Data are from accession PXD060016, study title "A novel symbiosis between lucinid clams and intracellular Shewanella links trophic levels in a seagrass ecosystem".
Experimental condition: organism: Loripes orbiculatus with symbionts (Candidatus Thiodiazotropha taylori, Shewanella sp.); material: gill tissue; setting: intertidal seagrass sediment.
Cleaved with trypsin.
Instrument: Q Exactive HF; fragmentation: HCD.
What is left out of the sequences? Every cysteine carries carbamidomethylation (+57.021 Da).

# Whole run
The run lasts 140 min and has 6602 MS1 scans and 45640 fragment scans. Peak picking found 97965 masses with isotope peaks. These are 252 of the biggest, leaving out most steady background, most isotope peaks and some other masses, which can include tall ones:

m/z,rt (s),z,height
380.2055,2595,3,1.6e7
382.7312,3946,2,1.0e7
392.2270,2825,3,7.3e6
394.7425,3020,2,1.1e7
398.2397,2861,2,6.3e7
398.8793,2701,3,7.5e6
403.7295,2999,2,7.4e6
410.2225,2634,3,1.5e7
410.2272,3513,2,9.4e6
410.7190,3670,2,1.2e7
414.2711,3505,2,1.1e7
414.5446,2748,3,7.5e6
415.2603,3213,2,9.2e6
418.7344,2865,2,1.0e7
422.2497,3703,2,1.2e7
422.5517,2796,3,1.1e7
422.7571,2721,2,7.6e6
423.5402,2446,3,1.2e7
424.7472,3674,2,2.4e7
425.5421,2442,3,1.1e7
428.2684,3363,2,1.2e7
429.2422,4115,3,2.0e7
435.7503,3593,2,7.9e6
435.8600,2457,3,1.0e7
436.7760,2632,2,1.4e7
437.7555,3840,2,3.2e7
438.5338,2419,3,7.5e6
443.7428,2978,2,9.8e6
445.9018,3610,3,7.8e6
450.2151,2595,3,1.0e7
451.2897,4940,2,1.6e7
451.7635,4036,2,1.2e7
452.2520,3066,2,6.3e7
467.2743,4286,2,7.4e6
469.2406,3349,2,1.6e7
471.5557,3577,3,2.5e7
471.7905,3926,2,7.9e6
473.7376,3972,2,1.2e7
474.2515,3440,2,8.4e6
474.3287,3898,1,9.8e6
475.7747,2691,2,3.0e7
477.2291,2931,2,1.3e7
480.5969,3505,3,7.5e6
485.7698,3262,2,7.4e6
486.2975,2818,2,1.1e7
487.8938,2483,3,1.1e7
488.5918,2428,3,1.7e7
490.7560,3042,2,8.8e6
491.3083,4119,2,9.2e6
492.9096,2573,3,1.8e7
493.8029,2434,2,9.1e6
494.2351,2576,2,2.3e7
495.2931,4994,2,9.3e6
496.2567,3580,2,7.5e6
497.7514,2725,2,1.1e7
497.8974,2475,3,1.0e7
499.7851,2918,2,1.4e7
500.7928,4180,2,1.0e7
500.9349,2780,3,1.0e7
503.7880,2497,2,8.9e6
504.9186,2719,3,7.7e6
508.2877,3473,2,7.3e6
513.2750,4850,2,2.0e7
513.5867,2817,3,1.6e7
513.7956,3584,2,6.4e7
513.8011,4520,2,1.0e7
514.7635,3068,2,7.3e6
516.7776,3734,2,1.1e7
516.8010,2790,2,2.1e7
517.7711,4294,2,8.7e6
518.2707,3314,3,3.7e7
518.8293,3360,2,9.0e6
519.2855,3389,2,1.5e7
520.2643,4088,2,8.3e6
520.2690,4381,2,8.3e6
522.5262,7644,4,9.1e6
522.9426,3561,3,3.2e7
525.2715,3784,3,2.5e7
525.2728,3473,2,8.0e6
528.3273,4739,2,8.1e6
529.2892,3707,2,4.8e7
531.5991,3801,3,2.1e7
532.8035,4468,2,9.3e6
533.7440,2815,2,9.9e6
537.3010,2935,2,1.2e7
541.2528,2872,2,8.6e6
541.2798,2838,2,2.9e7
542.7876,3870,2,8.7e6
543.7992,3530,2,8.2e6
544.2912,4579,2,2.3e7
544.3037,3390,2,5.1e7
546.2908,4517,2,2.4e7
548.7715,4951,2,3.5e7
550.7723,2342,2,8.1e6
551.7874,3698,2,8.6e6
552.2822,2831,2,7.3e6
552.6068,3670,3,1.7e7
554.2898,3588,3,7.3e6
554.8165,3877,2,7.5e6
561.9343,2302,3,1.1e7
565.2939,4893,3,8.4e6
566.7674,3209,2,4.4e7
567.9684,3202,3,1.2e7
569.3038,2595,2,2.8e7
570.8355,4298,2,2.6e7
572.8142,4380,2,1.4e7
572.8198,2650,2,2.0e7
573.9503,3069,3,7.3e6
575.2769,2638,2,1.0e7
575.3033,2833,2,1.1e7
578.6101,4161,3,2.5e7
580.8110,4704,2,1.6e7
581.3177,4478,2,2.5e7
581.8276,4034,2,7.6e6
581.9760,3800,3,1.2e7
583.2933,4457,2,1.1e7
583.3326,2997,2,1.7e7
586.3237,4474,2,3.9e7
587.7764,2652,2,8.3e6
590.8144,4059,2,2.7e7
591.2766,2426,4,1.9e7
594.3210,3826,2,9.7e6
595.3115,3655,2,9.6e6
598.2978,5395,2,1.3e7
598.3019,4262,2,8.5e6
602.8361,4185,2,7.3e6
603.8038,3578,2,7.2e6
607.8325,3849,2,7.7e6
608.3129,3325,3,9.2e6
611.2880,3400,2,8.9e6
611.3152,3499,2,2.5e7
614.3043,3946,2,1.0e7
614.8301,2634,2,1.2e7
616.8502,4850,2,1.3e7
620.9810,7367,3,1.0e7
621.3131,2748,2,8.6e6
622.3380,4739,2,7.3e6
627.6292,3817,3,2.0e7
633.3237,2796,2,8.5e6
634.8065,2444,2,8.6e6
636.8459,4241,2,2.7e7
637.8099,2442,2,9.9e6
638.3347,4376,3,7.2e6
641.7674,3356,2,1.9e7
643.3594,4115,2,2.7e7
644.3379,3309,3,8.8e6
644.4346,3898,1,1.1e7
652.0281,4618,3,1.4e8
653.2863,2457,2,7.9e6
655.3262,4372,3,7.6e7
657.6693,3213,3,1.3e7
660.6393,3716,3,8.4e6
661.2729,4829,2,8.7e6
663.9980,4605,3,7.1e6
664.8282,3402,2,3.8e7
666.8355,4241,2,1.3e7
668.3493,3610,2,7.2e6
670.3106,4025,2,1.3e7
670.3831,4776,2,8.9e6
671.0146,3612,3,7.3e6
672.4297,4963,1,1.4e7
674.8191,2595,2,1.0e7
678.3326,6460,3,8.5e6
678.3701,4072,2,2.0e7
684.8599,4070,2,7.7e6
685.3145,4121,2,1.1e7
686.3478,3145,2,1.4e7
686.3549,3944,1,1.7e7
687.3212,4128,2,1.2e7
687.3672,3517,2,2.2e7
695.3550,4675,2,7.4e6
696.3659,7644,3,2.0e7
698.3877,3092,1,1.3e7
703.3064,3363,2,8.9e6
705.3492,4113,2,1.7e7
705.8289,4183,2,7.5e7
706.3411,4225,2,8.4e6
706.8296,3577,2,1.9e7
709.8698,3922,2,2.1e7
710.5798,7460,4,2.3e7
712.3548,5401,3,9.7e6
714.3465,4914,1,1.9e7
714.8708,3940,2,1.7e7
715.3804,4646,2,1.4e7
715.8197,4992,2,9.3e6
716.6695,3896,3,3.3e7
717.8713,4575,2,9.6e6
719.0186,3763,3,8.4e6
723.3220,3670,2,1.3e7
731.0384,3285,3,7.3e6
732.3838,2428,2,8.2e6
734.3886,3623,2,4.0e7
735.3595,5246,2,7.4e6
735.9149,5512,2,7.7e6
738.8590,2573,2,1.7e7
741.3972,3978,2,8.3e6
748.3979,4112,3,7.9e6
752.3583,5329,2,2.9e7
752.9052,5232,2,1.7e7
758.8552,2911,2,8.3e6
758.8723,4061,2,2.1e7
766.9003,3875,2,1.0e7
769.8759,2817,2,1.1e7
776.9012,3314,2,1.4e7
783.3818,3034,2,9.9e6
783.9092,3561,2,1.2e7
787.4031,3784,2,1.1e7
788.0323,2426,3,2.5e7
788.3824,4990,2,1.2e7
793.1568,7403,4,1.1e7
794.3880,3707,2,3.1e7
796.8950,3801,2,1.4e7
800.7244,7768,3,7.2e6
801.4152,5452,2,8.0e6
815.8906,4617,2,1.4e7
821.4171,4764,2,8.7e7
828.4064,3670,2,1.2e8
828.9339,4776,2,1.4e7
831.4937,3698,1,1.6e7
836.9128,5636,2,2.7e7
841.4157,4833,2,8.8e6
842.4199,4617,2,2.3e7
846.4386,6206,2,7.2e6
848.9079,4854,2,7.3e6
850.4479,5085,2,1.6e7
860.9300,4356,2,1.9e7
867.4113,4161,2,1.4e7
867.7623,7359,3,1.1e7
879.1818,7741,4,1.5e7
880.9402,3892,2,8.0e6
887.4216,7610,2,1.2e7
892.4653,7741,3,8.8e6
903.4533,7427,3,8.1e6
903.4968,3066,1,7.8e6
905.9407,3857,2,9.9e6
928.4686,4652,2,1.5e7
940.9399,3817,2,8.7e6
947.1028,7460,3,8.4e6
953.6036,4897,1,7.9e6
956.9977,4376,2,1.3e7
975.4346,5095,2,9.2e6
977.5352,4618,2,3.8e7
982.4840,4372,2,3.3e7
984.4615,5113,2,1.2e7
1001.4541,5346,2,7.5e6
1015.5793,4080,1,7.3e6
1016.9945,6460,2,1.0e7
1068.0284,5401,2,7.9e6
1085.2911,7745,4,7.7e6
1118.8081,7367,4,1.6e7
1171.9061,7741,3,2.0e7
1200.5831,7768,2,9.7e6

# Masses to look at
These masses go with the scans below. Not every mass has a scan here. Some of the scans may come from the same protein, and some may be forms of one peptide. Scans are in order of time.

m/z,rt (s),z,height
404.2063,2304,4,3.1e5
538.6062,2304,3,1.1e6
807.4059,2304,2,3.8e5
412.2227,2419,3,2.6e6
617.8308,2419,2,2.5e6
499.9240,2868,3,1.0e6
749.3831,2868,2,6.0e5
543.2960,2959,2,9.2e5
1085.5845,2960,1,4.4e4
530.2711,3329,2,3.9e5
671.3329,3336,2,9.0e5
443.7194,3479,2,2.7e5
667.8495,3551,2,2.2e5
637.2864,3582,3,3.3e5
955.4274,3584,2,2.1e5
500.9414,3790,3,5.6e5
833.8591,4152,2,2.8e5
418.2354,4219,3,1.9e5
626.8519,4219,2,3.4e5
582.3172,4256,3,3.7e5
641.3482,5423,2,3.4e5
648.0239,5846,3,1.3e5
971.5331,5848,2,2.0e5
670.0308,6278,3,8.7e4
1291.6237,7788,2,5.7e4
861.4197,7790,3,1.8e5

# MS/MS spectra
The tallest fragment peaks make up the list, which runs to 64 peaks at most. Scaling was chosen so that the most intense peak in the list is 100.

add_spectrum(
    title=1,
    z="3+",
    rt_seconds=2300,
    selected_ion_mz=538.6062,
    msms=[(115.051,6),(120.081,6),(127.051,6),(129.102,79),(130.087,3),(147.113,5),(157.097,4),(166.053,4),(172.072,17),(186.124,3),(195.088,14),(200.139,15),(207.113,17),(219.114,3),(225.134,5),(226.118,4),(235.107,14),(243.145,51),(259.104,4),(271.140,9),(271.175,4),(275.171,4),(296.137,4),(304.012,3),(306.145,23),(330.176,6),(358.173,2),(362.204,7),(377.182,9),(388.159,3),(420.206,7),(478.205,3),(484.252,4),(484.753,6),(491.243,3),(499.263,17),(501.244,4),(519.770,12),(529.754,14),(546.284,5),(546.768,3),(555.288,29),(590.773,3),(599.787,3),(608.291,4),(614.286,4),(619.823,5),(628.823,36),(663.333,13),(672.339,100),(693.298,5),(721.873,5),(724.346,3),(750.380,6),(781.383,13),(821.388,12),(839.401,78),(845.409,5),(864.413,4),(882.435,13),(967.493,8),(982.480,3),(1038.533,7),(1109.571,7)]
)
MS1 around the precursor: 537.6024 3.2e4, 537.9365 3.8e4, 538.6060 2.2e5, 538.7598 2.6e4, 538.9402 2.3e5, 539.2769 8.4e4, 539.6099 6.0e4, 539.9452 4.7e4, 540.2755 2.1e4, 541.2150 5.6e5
Candidate: GGGVSFAAKPQDHSQK
Posterior probability: 0.99
Ion assignments: 115.051 b2 | 120.081 immonium F | 129.102 y1-H2O | 130.087 y1-NH3 | 147.113 y1 | 157.097 internal GV | 172.072 b3 | 200.139 internal AK | 207.113 internal SF-CO | 219.114 internal FA | 226.118 internal PQ | 235.107 internal SF | 243.145 a4 | 271.140 b4 | 271.175 internal AAK | 275.171 y2 | 306.145 internal SFA | 330.176 a5 | 358.173 b5 | 362.204 y3 | 377.182 internal SFAA | 420.206 y7^2+ | 478.205 internal PQDH | 484.252 y8^2+ | 499.263 y4 | 519.770 y9^2+ | 546.284 y10-H2O^2+ | 555.288 y10^2+ | 614.286 y5 | 619.823 y11-H2O^2+ | 628.823 y11^2+ | 663.333 y12-H2O^2+ | 672.339 y12^2+ | 693.298 internal PQDHSQ | 721.873 y13^2+ | 750.380 y14^2+ | 821.388 y7-H2O | 839.401 y7 | 967.493 y8 | 1038.533 y9 | 1109.571 y10

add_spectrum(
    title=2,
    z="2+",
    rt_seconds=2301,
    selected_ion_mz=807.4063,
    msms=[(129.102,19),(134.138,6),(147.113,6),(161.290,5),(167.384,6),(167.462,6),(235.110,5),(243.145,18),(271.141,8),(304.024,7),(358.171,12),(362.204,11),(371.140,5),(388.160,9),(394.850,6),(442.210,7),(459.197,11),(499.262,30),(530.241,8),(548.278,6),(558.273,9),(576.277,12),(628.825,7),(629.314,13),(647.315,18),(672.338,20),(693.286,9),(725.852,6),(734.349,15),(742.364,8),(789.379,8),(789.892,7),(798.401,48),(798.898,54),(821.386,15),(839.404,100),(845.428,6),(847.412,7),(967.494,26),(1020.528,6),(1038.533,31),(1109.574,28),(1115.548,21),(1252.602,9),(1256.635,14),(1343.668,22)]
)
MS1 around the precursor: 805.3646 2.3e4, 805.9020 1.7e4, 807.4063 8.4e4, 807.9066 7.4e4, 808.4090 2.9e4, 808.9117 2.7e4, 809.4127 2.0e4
Same neutral mass as scan 1, in a different charge state and at about the same time. Shared peaks include that scan's y3, y4, y7, y8, y9, y10, y11^2+ and y12^2+.
Candidate: GGGVSFAAKPQDHSQK
Posterior probability: 0.99
Ion assignments: 129.102 y1-H2O | 147.113 y1 | 235.110 internal SF | 243.145 a4 | 271.141 b4 | 358.171 b5 | 362.204 y3 | 499.262 y4 | 558.273 b12^2+ | 576.277 b7 | 628.825 y11^2+ | 647.315 b8 | 672.338 y12^2+ | 734.349 b15^2+ | 798.401 parent-H2O^2+ | 798.898 parent-NH3^2+ | 821.386 y7-H2O | 839.404 y7 | 967.494 y8 | 1020.528 y9-H2O | 1038.533 y9 | 1109.574 y10 | 1115.548 b12 | 1252.602 b13 | 1256.635 y11 | 1343.668 y12

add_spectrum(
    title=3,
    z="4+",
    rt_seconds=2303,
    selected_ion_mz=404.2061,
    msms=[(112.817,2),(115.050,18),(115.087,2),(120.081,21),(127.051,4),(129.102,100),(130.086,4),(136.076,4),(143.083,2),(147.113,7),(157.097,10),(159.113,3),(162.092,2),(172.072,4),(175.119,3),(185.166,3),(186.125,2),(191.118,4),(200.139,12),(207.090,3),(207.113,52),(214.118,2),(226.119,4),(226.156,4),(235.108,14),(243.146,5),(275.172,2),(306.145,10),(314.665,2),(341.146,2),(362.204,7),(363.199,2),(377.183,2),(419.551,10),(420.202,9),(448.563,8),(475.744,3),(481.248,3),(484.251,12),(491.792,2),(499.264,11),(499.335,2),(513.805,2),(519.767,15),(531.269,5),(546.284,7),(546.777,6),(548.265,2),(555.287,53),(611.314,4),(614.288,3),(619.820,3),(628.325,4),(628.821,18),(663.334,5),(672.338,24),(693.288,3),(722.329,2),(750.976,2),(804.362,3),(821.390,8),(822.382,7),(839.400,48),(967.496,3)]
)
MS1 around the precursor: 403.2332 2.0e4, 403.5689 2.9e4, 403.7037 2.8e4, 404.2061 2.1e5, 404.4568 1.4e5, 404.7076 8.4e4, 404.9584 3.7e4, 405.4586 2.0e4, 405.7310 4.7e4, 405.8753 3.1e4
The same neutral mass as scan 1, at another charge and at about the same time. Shared peaks include that scan's y7, y7^2+, y8, y8^2+, y9^2+, y10^2+, y11^2+ and y12^2+.
Candidate: GGGVSFAAKPQDHSQK
Posterior probability: 0.99
Ion assignments: 115.050 b2 | 115.087 internal AA-CO | 120.081 immonium F | 129.102 y1-H2O | 130.086 y1-NH3 | 143.083 internal AA | 147.113 y1 | 157.097 internal GV | 172.072 b3 | 200.139 internal AK | 207.113 internal SF-CO | 214.118 internal GGV | 226.119 internal PQ | 226.156 internal KP | 235.108 internal SF | 275.172 y2 | 306.145 internal SFA | 341.146 internal PQD | 362.204 y3 | 377.183 internal SFAA | 419.551 y11^3+ | 420.202 y7^2+ | 448.563 y12^3+ | 481.248 y4-H2O | 484.251 y8^2+ | 499.264 y4 | 519.767 y9^2+ | 546.284 y10-H2O^2+ | 546.777 y10-NH3^2+ | 555.287 y10^2+ | 614.288 y5 | 619.820 y11-H2O^2+ | 628.821 y11^2+ | 663.334 y12-H2O^2+ | 672.338 y12^2+ | 821.390 y7-H2O | 822.382 y7-NH3 | 839.400 y7 | 967.496 y8

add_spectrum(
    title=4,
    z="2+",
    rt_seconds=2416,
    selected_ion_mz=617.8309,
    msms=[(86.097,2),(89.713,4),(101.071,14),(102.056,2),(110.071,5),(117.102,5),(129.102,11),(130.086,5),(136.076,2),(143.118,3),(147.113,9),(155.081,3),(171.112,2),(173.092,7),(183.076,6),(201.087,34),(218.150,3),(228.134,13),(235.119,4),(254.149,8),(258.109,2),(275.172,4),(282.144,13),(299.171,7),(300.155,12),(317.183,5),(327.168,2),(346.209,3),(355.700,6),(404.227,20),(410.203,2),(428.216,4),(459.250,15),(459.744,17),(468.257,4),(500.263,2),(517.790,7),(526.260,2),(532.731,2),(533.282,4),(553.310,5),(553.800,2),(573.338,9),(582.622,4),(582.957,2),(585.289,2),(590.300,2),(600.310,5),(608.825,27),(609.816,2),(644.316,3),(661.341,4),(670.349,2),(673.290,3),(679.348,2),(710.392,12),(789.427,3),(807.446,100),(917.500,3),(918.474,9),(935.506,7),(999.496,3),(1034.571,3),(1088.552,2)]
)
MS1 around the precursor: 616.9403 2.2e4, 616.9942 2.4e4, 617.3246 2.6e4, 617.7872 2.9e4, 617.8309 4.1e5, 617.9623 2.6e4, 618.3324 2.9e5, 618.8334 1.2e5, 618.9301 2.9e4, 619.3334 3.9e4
Candidate: EAVQPHLNAGAK
Posterior probability: 0.99
Ion assignments: 86.097 immonium L/I | 101.071 immonium Q | 102.056 a1 | 110.071 immonium H | 129.102 y1-H2O | 130.086 y1-NH3 | 143.118 internal AV-CO | 147.113 y1 | 171.112 internal AV | 173.092 a2 | 183.076 b2-H2O | 201.087 b2 | 218.150 y2 | 228.134 internal VQ | 235.119 internal PH | 275.172 y3 | 282.144 b3-H2O | 299.171 internal AVQ | 300.155 b3 | 346.209 y4 | 355.700 y7^2+ | 404.227 y8^2+ | 410.203 b4-H2O | 428.216 b4 | 459.744 y9-NH3^2+ | 468.257 y9^2+ | 517.790 y10^2+ | 533.282 internal PHLNA | 553.310 y11^2+ | 573.338 y6 | 590.300 internal PHLNAG | 608.825 parent-H2O^2+ | 644.316 b6-H2O | 710.392 y7 | 807.446 y8 | 918.474 y9-NH3 | 935.506 y9 | 999.496 b10-H2O | 1034.571 y10 | 1088.552 b11

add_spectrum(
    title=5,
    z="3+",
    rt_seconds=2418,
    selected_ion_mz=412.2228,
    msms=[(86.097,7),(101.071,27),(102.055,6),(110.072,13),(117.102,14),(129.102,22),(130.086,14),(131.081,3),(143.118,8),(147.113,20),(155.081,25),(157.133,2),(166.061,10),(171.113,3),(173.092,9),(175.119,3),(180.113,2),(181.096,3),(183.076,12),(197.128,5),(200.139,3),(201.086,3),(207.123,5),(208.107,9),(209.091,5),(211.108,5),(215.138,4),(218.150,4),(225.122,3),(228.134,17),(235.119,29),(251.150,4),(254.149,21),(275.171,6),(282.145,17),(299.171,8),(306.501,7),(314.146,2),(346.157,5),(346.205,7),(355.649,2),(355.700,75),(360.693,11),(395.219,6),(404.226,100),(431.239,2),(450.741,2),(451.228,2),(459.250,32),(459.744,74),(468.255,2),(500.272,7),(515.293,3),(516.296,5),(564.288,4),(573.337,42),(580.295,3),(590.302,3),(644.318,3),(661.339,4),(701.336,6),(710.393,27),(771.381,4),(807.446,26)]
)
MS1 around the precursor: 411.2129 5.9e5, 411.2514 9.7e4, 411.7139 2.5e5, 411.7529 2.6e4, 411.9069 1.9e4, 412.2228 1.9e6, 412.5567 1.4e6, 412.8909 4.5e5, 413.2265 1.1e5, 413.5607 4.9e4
The same neutral mass as scan 4, in a different charge state and at about the same time. The peaks in common include that scan's y3, y4, y6, y7, y7^2+, y8, y8^2+ and y9^2+.
Candidate: EAVQPHLNAGAK
Posterior probability: 0.99
Ion assignments: 86.097 immonium L/I | 101.071 immonium Q | 102.055 a1 | 110.072 immonium H | 129.102 y1-H2O | 130.086 y1-NH3 | 143.118 internal AV-CO | 147.113 y1 | 171.113 internal AV | 173.092 a2 | 183.076 b2-H2O | 200.139 y2-H2O | 201.086 b2 | 207.123 internal PH-CO | 218.150 y2 | 228.134 internal VQ | 235.119 internal PH | 251.150 internal HL | 275.171 y3 | 282.145 b3-H2O | 299.171 internal AVQ | 314.146 internal NAGA | 346.205 y4 | 355.700 y7^2+ | 404.226 y8^2+ | 459.744 y9-NH3^2+ | 468.255 y9^2+ | 573.337 y6 | 590.302 internal PHLNAG | 644.318 b6-H2O | 710.393 y7 | 807.446 y8

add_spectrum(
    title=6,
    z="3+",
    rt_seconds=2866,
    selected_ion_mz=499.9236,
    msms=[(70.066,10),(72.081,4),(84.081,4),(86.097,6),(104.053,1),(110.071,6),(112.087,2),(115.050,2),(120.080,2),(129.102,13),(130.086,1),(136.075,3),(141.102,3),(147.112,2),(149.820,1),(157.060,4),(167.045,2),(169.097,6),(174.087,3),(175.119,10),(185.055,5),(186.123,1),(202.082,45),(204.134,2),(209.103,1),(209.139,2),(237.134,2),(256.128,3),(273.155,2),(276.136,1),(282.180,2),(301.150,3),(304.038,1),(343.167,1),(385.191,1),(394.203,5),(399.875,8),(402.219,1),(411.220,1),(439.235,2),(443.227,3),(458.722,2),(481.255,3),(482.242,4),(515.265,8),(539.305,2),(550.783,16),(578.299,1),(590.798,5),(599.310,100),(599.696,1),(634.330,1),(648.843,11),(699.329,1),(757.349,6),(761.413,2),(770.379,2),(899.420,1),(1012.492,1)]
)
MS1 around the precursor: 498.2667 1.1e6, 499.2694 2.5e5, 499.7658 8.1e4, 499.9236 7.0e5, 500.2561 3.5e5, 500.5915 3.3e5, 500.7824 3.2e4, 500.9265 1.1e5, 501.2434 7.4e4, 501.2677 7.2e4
Candidate: SNVPALEACPQRR
Posterior probability: 0.99
Protein: Small ribosomal subunit protein uS12 (rpsL, A0A944MF11, Candidatus Thiodiazotropha)
Ion assignments: 70.066 immonium P | 72.081 immonium V | 86.097 immonium L/I | 112.087 immonium R-NH3 | 141.102 internal PA-CO | 169.097 internal PA | 174.087 a2 | 175.119 y1 | 185.055 b2-NH3 | 202.082 b2 | 273.155 a3 | 282.180 internal PAL | 301.150 b3 | 394.203 y6^2+ | 399.875 y10^3+ | 411.220 internal PALE | 458.722 y7^2+ | 515.265 y8^2+ | 539.305 y4-NH3 | 550.783 y9^2+ | 590.798 y10-NH3^2+ | 599.310 y10^2+ | 648.843 y11^2+ | 699.329 y5-NH3 | 899.420 y7-NH3 | 1012.492 y8-NH3

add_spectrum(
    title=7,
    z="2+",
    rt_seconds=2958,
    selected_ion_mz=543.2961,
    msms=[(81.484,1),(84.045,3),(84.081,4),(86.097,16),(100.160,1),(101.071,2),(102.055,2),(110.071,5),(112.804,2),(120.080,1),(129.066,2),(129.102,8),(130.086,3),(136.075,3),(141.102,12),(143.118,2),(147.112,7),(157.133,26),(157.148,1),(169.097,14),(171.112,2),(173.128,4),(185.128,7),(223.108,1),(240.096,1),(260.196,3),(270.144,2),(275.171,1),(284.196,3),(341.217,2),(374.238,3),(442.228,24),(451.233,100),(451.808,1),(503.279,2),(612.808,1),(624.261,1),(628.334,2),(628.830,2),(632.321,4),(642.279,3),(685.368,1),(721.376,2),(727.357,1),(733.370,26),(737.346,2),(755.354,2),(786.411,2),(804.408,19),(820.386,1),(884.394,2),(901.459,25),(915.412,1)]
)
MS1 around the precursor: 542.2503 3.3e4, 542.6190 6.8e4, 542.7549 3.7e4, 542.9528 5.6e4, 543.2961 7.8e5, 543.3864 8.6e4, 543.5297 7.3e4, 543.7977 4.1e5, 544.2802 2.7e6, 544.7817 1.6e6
Candidate: AIPATEENLK
Posterior probability: 0.99
Protein: Large ribosomal subunit protein bL9 (rplI, A0A9E4T5T1, Candidatus Thiodiazotropha)
Ion assignments: 84.045 immonium E-H2O | 84.081 immonium K-NH3 | 86.097 immonium L/I | 102.055 immonium E | 129.102 y1-H2O | 130.086 y1-NH3 | 141.102 internal PA-CO | 147.112 y1 | 157.133 a2 | 169.097 internal PA | 185.128 b2 | 260.196 y2 | 270.144 internal PAT | 374.238 y3 | 442.228 y8-H2O^2+ | 451.233 y8^2+ | 503.279 y4 | 632.321 y5 | 733.370 y6 | 804.408 y7 | 901.459 y8

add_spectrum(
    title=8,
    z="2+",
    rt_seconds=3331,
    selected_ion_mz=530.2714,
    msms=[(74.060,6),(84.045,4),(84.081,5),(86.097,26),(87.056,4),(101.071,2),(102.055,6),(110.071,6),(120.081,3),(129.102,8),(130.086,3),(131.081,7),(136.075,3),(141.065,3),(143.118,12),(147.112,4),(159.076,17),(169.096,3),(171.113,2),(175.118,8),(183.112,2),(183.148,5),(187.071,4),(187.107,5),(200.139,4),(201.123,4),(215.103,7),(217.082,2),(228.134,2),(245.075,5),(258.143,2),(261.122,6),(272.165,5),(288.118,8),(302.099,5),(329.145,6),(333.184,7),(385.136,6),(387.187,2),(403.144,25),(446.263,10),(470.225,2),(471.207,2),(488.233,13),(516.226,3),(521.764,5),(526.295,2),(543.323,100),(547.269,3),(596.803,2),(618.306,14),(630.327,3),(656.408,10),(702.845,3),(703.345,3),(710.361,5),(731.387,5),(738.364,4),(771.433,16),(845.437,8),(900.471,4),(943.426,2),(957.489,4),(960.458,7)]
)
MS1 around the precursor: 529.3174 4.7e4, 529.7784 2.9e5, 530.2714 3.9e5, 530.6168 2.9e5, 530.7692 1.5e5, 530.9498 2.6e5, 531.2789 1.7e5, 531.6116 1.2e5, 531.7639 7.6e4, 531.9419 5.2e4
Candidate: VDNLGDLGEK
Posterior probability: 0.95
Protein: Large ribosomal subunit protein bL9 (rplI, A0A9E4T5T1, Candidatus Thiodiazotropha)
Ion assignments: 84.045 immonium E-H2O | 84.081 immonium K-NH3 | 86.097 immonium L/I | 87.056 immonium N | 102.055 immonium E | 129.102 y1-H2O | 130.086 y1-NH3 | 147.112 y1 | 187.107 a2 | 215.103 b2 | 258.143 y2-H2O | 329.145 b3 | 446.263 y4 | 521.764 parent-NH3^2+ | 618.306 y6 | 731.387 y7 | 845.437 y8 | 943.426 y9-NH3 | 960.458 y9

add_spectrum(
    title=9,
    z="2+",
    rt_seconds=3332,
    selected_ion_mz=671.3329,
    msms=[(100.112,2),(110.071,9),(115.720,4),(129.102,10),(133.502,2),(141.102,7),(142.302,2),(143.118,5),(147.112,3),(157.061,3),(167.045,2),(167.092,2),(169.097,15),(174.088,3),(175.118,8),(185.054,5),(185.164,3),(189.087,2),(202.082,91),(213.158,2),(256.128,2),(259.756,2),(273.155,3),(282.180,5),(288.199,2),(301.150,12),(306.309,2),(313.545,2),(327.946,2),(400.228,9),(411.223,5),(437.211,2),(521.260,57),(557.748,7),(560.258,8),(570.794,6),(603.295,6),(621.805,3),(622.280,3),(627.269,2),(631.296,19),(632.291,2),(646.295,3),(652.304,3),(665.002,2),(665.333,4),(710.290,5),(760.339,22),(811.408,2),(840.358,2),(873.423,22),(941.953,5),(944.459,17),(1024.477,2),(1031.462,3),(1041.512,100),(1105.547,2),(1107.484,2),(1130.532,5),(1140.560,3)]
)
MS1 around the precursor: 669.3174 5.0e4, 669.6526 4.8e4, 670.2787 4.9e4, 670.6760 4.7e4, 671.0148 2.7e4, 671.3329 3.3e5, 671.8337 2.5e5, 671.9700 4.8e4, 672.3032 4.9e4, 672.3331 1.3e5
Relative to scan 6, the neutral mass is about 156.10 Da lighter. The peaks in common include that scan's b2, b3 and y1. Shifted by that mass, divided by the ion's charge: that scan's y8^2+ to 437.211 (y7^2+ here), y10^2+ to 521.260 (y9^2+ here), y11^2+ to 570.794 (y10^2+ here).
Candidate: SNVPALEACPQR
Posterior probability: 0.99
Protein: Small ribosomal subunit protein uS12 (rpsL, A0A944MF11, Candidatus Thiodiazotropha)
Ion assignments: 141.102 internal PA-CO | 169.097 internal PA | 174.088 a2 | 175.118 y1 | 185.054 b2-NH3 | 202.082 b2 | 273.155 a3 | 282.180 internal PAL | 301.150 b3 | 400.228 y3 | 411.223 internal PALE | 437.211 y7^2+ | 521.260 y9^2+ | 560.258 y4 | 570.794 y10^2+ | 631.296 y5 | 760.339 y6 | 873.423 y7 | 944.459 y8 | 1024.477 y9-NH3 | 1041.512 y9

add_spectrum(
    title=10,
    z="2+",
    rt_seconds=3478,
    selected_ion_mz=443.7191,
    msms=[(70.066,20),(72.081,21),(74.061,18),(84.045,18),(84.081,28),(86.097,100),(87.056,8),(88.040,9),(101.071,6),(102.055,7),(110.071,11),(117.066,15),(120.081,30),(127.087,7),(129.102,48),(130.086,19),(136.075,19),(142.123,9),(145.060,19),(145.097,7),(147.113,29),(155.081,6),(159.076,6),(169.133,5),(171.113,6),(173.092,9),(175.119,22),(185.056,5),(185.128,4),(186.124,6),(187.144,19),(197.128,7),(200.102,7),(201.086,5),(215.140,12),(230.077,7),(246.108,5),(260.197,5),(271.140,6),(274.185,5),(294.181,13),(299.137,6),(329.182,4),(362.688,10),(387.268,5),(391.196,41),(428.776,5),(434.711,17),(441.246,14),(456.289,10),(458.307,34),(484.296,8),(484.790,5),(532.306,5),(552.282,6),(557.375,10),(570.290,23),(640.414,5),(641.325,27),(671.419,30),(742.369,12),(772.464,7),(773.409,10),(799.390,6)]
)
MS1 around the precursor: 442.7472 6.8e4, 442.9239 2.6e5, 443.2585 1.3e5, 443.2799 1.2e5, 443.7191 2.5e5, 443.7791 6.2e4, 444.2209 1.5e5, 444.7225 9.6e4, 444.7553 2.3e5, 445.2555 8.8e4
Candidate: SGTAEFFK
Posterior probability: 0.99
Protein: a variant or close relative of Chaperone protein HtpG (htpG, A0A7T8ED98, Shewanella algae)
Ion assignments: 74.061 immonium T | 84.045 immonium E-H2O | 84.081 immonium K-NH3 | 102.055 immonium E | 117.066 a2 | 120.081 immonium F | 129.102 y1-H2O | 130.086 y1-NH3 | 145.060 b2 | 147.113 y1 | 246.108 b3 | 294.181 y2 | 299.137 b4-H2O | 362.688 y6-H2O^2+ | 391.196 y7-H2O^2+ | 434.711 parent-H2O^2+ | 441.246 y3 | 552.282 y4-H2O | 570.290 y4 | 641.325 y5 | 742.369 y6 | 799.390 y7

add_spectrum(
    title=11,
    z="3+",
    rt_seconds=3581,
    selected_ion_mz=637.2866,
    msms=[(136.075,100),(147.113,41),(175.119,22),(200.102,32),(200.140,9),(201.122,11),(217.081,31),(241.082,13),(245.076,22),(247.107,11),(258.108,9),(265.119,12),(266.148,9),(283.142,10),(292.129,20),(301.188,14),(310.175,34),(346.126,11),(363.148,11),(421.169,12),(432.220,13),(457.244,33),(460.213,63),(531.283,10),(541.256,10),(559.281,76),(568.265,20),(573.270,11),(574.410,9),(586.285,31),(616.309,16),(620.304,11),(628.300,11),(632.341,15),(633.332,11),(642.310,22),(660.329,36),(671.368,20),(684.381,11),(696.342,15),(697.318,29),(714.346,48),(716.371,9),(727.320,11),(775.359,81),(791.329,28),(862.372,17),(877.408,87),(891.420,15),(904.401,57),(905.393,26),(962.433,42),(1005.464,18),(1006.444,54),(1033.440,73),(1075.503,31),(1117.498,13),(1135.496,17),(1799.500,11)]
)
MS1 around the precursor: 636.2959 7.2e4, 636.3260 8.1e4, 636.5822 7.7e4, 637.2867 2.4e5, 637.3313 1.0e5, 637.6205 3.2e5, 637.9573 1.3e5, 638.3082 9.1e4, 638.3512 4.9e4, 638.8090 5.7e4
Candidate: N[Deamidated]KSEISDEEYQEFYK
Posterior probability: 0.95
Protein: Chaperone protein HtpG (htpG, A0A7T8ED98, Shewanella algae)
Ion assignments: 136.075 immonium Y | 147.113 y1 | 201.122 internal IS | 217.081 internal SE | 245.076 internal DE | 258.108 internal QE | 292.129 internal YQ | 310.175 y2 | 421.169 internal EYQ | 457.244 y3 | 586.285 y4 | 642.310 b6-H2O | 660.329 b6 | 696.342 y5-H2O | 697.318 y5-NH3 | 714.346 y5 | 775.359 b7 | 877.408 y6 | 904.401 b8 | 1006.444 y7 | 1033.440 b9 | 1117.498 y8-H2O | 1135.496 y8

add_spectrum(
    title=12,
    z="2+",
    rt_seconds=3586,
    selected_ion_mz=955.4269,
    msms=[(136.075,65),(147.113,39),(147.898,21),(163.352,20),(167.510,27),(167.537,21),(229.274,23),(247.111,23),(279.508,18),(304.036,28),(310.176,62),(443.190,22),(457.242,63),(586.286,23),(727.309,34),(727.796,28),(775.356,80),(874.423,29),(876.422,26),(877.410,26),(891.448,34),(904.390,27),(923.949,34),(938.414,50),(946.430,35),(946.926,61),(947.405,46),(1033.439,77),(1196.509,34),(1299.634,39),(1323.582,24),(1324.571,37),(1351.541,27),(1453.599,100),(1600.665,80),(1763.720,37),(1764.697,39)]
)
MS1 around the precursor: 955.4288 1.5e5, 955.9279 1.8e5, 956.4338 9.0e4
The same neutral mass as scan 11, at another charge and at about the same time. Recurring here: that scan's b7, b8, b9, y1, y2, y3, y4 and y6.
Candidate: N[Deamidated]KSEISDEEYQEFYK
Posterior probability: 0.98
Protein: Chaperone protein HtpG (htpG, A0A7T8ED98, Shewanella algae)
Ion assignments: 136.075 immonium Y | 147.113 y1 | 310.176 y2 | 457.242 y3 | 586.286 y4 | 727.309 b12^2+ | 775.356 b7 | 877.410 y6 | 904.390 b8 | 946.430 parent-H2O^2+ | 946.926 parent-NH3^2+ | 1033.439 b9 | 1196.509 b10 | 1324.571 b11 | 1453.599 b12 | 1600.665 b13 | 1763.720 b14

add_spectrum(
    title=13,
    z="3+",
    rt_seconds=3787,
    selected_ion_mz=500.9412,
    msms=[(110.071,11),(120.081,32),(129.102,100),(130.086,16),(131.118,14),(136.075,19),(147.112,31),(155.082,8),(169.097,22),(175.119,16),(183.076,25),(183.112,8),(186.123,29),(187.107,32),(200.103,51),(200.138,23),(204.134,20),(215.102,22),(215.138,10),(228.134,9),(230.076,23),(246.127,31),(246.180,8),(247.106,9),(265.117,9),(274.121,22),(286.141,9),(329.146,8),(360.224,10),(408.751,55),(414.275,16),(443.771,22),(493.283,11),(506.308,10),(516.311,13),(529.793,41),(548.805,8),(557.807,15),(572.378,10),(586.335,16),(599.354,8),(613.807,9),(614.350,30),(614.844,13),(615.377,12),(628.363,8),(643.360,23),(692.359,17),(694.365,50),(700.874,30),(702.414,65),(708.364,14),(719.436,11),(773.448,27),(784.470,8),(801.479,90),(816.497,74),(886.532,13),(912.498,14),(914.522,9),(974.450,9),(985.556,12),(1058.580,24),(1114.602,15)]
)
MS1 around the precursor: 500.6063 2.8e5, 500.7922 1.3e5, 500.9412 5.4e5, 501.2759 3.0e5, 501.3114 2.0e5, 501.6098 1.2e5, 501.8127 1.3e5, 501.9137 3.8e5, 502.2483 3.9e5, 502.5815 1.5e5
Candidate: VDNLGDLGEKVNVK at M+1
Posterior probability: 0.99
Protein: Large ribosomal subunit protein bL9 (rplI, A0A9E4T5T1, Candidatus Thiodiazotropha)
Ion assignments: 129.102 y1-H2O | 130.086 y1-NH3 | 147.112 y1 | 187.107 a2 | 215.102 b2 | 246.180 y2 | 286.141 internal LGD | 329.146 b3 | 360.224 y3 | 443.771 y8^2+ | 529.793 y10^2+ | 586.335 y11^2+ | 643.360 y12^2+ | 692.359 y13-NH3^2+ | 700.874 y13^2+ | 773.448 y7 | 886.532 y8 | 1058.580 y10

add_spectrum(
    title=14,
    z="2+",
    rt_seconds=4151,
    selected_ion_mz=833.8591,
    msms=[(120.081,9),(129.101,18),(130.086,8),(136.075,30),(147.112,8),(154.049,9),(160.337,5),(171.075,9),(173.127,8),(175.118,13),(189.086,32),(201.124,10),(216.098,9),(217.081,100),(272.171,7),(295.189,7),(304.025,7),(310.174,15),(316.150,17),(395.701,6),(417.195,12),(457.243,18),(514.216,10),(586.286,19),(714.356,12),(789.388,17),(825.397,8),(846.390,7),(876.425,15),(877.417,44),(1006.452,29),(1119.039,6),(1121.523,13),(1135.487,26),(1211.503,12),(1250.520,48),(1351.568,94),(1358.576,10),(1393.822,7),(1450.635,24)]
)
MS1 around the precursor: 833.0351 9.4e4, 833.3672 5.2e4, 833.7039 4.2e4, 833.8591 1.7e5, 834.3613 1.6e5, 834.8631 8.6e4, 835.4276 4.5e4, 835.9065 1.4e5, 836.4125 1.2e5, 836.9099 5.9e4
Relative to scan 11, the neutral mass is about 243.13 Da lighter. The peaks in common include that scan's y1, y2, y3, y4, y6, y7 and y8. Moved by the same mass: that scan's b6 to 417.195 (b4 here).
Candidate: SEISDEEYQEFYK
Posterior probability: 0.99
Protein: Chaperone protein HtpG (htpG, A0A7T8ED98, Shewanella algae)
Ion assignments: 120.081 immonium F | 129.101 y1-H2O | 130.086 y1-NH3 | 136.075 immonium Y | 147.112 y1 | 173.127 internal IS-CO | 189.086 a2 | 201.124 internal IS | 217.081 b2 | 310.174 y2 | 316.150 internal ISD | 417.195 b4 | 457.243 y3 | 514.216 b5-H2O | 586.286 y4 | 877.417 y6 | 1006.452 y7 | 1135.487 y8 | 1250.520 y9 | 1450.635 y11

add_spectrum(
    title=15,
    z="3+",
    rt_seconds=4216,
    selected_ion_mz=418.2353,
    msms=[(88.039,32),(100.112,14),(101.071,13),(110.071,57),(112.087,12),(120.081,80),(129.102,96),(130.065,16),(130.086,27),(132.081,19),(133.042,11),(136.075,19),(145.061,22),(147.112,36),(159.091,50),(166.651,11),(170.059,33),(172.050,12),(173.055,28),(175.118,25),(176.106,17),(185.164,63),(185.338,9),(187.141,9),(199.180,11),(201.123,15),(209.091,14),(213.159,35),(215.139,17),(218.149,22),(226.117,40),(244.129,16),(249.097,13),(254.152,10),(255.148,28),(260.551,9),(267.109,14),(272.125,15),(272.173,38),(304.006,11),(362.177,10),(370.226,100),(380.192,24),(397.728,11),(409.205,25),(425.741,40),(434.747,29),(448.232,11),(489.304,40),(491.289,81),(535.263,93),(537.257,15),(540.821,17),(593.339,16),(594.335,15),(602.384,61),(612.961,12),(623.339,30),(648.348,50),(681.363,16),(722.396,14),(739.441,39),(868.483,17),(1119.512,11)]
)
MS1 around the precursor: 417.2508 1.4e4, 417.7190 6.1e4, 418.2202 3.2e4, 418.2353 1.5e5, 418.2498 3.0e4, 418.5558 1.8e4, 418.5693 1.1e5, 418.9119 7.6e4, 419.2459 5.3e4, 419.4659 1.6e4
Candidate: DGVIEHLGTIAK
Posterior probability: 0.99
Protein: Chaperone protein HtpG (htpG, A0A7T8ED98, Shewanella algae)
Ion assignments: 88.039 a1 | 110.071 immonium H | 129.102 y1-H2O | 130.086 y1-NH3 | 145.061 a2 | 147.112 y1 | 173.055 b2 | 201.123 y2-NH3 | 218.149 y2 | 244.129 a3 | 272.125 b3 | 370.226 y7^2+ | 380.192 internal IEH | 425.741 y8-H2O^2+ | 434.747 y8^2+ | 489.304 y5 | 491.289 y9^2+ | 540.821 y10^2+ | 602.384 y6 | 739.441 y7 | 868.483 y8

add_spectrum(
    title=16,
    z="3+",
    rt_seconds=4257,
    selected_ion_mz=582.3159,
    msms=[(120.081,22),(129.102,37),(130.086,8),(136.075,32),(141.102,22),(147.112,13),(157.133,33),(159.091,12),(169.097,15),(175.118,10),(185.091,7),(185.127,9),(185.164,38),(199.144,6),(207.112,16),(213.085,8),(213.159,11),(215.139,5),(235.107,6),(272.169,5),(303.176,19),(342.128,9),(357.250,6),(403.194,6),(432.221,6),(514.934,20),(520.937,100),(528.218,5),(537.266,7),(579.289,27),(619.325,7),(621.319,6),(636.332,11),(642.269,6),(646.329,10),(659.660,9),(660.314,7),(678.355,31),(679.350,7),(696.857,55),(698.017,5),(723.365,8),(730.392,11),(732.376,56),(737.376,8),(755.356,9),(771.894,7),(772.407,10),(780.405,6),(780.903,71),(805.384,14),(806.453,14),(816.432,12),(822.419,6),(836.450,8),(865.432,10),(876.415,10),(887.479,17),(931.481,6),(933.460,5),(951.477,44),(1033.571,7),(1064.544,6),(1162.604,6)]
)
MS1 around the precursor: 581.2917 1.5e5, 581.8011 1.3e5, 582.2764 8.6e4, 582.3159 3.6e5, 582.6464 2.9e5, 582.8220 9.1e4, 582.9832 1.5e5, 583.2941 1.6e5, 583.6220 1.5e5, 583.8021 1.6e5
Against scan 7, this peptide measures about 659.35 Da heavier. Recurring here: scan 7's b2. Moved by the same mass, divided by the ion's charge: scan 7's y1 to 806.453 (y6 here), y3 to 1033.571 (y8 here), y4 to 1162.604 (y9 here), y8^2+ to 780.903 (y13^2+ here).
Candidate: AIPATEENLKVFEQR
Posterior probability: 0.99
Protein: Large ribosomal subunit protein bL9 (rplI, A0A9E4T5T1, Candidatus Thiodiazotropha)
Ion assignments: 120.081 immonium F | 157.133 a2 | 175.118 y1 | 185.127 b2 | 303.176 y2 | 432.221 y3 | 520.937 y13^3+ | 579.289 y4 | 642.269 internal PATEEN | 646.329 y10^2+ | 678.355 y5 | 696.857 y11^2+ | 723.365 y12-H2O^2+ | 732.376 y12^2+ | 771.894 y13-H2O^2+ | 780.903 y13^2+ | 806.453 y6 | 1033.571 y8 | 1162.604 y9

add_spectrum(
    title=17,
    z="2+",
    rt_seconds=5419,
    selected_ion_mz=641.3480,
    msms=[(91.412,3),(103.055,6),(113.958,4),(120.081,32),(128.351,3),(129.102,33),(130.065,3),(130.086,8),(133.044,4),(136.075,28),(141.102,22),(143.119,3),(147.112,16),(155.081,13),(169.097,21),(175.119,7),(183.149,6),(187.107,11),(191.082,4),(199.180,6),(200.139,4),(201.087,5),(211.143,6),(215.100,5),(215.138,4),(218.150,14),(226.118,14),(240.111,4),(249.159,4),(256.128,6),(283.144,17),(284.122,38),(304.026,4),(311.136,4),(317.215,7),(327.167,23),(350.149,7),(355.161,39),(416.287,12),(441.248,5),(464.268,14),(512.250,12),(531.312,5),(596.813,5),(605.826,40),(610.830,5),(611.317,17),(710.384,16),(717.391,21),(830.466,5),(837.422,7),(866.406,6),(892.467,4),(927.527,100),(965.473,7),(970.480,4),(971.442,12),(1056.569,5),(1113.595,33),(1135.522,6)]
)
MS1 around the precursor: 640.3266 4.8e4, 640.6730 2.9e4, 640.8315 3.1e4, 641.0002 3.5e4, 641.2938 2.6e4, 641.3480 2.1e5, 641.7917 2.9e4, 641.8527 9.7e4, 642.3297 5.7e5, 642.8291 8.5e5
Candidate: APGEPIWDVVAK
Posterior probability: 0.99
Protein: Thiosulfohydrolase SoxB (soxB, A0A9E4KCE1, Candidatus Thiodiazotropha)
Ion assignments: 129.102 y1-H2O | 130.086 y1-NH3 | 141.102 a2 | 147.112 y1 | 155.081 internal PG | 169.097 b2 | 183.149 internal PI-CO | 187.107 internal DV-CO | 200.139 y2-H2O | 211.143 internal PI | 215.100 internal DV | 218.150 y2 | 226.118 b3 | 284.122 internal PGE | 317.215 y3 | 327.167 a4 | 355.161 b4 | 416.287 y4 | 464.268 y8^2+ | 512.250 internal PIWD | 531.312 y5 | 605.826 y11^2+ | 611.317 internal PIWDV | 710.384 internal PIWDVV | 717.391 y6 | 866.406 b8 | 927.527 y8 | 965.473 b9 | 1056.569 y9 | 1113.595 y10

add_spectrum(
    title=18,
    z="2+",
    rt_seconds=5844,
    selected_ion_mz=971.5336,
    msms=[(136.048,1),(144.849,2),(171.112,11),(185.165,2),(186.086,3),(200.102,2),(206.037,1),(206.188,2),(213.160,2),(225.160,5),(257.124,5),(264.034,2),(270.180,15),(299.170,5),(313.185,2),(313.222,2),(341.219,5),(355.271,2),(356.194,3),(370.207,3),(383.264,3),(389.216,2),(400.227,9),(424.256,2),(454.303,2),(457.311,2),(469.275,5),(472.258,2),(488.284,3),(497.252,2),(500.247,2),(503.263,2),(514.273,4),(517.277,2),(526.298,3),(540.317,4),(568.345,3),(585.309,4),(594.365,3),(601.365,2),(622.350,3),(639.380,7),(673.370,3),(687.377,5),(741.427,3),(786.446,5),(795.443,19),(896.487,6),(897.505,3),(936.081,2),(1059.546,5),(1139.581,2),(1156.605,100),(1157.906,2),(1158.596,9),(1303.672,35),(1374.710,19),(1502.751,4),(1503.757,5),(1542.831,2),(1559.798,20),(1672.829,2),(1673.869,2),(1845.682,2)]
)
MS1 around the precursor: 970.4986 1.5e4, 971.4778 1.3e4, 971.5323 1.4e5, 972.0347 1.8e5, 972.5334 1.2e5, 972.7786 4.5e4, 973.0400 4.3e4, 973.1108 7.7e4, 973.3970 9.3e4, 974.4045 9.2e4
Candidate: VAVIGQAFPYTPIANPQR
Posterior probability: 0.99
Protein: Thiosulfohydrolase SoxB (soxB, A0A9E4KCE1, Candidatus Thiodiazotropha)
Ion assignments: 171.112 b2 | 185.165 internal VI-CO | 186.086 internal GQ | 200.102 internal QA | 213.160 internal VI | 257.124 internal GQA | 270.180 b3 | 299.170 internal IGQ | 341.219 internal AVIG | 355.271 a4 | 370.207 internal IGQA | 383.264 b4 | 400.227 y3 | 497.252 y4-NH3 | 514.273 y4 | 568.345 b6 | 585.309 y5 | 622.350 b7-NH3 | 639.380 b7 | 786.446 b8 | 795.443 y7 | 896.487 y8 | 1059.546 y9 | 1139.581 y10-NH3 | 1156.605 y10 | 1303.672 y11 | 1374.710 y12 | 1502.751 y13 | 1503.757 y13 13C | 1542.831 b15 | 1559.798 y14

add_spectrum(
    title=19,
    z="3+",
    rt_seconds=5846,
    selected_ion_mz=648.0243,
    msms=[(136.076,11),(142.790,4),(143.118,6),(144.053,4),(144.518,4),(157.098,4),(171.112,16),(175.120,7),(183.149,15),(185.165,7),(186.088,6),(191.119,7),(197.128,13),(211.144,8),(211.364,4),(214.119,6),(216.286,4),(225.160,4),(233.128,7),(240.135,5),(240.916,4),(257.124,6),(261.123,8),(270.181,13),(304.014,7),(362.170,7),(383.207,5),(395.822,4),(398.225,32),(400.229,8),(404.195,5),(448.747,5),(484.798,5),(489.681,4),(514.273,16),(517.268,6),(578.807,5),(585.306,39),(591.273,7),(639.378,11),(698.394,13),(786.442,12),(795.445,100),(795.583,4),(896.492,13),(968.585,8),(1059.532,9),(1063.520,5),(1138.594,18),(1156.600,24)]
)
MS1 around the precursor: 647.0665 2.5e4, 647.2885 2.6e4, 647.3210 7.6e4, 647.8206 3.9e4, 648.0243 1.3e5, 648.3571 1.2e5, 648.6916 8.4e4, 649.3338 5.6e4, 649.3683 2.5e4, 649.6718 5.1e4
Same neutral mass as scan 18, at another charge and at about the same time. Recurring here: that scan's b7, b8, y3, y4, y5, y7, y8 and y10.
Candidate: VAVIGQAFPYTPIANPQR
Posterior probability: 0.99
Protein: Thiosulfohydrolase SoxB (soxB, A0A9E4KCE1, Candidatus Thiodiazotropha)
Ion assignments: 136.076 immonium Y | 143.118 a2 | 171.112 b2 | 175.120 y1 | 183.149 internal PI-CO | 186.088 internal GQ | 211.144 internal PI | 233.128 internal PY-CO | 257.124 internal GQA | 261.123 internal PY | 270.181 b3 | 362.170 internal PYT | 383.207 y3-NH3 | 398.225 y7^2+ | 400.229 y3 | 448.747 y8^2+ | 514.273 y4 | 578.807 y10^2+ | 585.306 y5 | 639.378 b7 | 698.394 y6 | 786.442 b8 | 795.445 y7 | 896.492 y8 | 1138.594 y10-H2O | 1156.600 y10

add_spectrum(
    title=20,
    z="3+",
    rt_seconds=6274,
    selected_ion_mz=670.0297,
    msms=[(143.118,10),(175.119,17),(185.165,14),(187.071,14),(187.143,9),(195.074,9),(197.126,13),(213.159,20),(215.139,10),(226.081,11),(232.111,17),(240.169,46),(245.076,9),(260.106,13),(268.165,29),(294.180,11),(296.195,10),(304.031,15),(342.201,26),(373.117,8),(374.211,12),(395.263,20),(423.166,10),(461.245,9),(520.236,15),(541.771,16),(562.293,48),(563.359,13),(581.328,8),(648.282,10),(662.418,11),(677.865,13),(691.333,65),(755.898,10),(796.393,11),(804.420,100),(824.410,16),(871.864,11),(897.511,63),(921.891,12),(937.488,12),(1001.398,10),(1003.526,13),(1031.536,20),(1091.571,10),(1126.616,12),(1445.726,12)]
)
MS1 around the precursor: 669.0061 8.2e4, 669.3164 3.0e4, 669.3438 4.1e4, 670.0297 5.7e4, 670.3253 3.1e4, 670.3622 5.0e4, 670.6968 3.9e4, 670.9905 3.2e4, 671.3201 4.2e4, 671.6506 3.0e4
Candidate: no confident match

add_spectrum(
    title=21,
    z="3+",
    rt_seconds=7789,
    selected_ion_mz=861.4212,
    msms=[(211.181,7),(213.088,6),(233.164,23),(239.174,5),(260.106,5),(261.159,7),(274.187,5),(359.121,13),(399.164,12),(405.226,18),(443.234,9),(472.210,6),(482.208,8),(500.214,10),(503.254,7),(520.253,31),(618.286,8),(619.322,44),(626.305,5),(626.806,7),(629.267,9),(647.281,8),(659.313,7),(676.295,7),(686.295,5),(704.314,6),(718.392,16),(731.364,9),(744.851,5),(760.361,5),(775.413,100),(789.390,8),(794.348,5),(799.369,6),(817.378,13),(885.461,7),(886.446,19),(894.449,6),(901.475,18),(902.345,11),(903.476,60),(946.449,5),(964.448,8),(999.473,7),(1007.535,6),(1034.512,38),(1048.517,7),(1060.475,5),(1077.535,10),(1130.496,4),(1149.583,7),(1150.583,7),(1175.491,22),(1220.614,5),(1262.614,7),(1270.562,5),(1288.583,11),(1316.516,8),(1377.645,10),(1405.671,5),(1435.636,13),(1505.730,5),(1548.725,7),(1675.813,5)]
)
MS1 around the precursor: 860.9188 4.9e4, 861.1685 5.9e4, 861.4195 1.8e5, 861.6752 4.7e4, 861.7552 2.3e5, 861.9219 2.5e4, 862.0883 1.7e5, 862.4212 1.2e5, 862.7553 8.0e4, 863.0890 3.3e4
Candidate: FIPDWTFGIQDDLMQGVVDMVR
Posterior probability: 0.99
Protein: Thiosulfohydrolase SoxB (soxB, A0A9E4KCE1, Candidatus Thiodiazotropha)
Ion assignments: 213.088 internal PD | 233.164 a2 | 260.106 internal MQ | 261.159 b2 | 274.187 y2 | 359.121 internal QDD | 399.164 internal PDW | 405.226 y3 | 443.234 y8-H2O^2+ | 500.214 internal PDWT | 520.253 y4 | 619.322 y5 | 647.281 internal PDWTF | 659.313 b5 | 718.392 y6 | 744.851 y13-NH3^2+ | 760.361 b6 | 775.413 y7 | 885.461 y8-H2O | 886.446 y8-NH3 | 903.476 y8 | 946.449 b8-H2O | 964.448 b8 | 1034.512 y9 | 1077.535 b9 | 1262.614 y11 | 1377.645 y12 | 1435.636 b12 | 1505.730 y13 | 1548.725 b13 | 1675.813 y15

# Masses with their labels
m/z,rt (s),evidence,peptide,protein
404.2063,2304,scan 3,GGGVSFAAKPQDHSQK,-
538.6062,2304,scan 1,GGGVSFAAKPQDHSQK,-
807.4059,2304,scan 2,GGGVSFAAKPQDHSQK,-
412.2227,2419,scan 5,EAVQPHLNAGAK,-
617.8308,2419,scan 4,EAVQPHLNAGAK,-
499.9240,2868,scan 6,SNVPALEACPQRR,rpsL
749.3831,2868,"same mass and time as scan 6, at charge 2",SNVPALEACPQRR,rpsL
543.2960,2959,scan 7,AIPATEENLK,rplI
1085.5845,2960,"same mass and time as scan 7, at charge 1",AIPATEENLK,rplI
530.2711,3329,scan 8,VDNLGDLGEK,rplI
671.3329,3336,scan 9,SNVPALEACPQR,rpsL
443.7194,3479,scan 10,SGTAEFFK,a variant or close relative of htpG
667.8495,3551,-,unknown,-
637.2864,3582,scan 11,N[Deamidated]KSEISDEEYQEFYK,htpG
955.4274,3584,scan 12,N[Deamidated]KSEISDEEYQEFYK,htpG
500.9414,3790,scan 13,VDNLGDLGEKVNVK at M+1,rplI
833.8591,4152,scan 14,SEISDEEYQEFYK,htpG
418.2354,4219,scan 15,DGVIEHLGTIAK,htpG
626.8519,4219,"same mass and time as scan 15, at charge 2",DGVIEHLGTIAK,htpG
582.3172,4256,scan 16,AIPATEENLKVFEQR,rplI
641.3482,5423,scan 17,APGEPIWDVVAK,soxB
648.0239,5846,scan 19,VAVIGQAFPYTPIANPQR,soxB
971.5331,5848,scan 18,VAVIGQAFPYTPIANPQR,soxB
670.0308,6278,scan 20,unknown,-
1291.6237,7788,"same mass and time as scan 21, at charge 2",FIPDWTFGIQDDLMQGVVDMVR,soxB
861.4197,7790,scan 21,FIPDWTFGIQDDLMQGVVDMVR,soxB

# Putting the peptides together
- Scans 6 and 9: 2 peptides of Small ribosomal subunit protein uS12 (rpsL, A0A944MF11, Candidatus Thiodiazotropha). These scans cover residues 19-31 of its 124 residues.
- Scans 7, 8, 13 and 16: 4 peptides of Large ribosomal subunit protein bL9 (rplI, A0A9E4T5T1, Candidatus Thiodiazotropha). These scans cover residues 9-22 and 36-50 of its 114 residues.
- Scans 10, 11, 12, 14 and 15: 4 peptides of Chaperone protein HtpG (htpG, A0A7T8ED98, Shewanella algae) or of its close relatives.
- Scans 17, 18, 19 and 21: 3 peptides of Thiosulfohydrolase SoxB (soxB, A0A9E4KCE1, Candidatus Thiodiazotropha). These scans cover residues 241-280 and 548-559 of its 591 residues.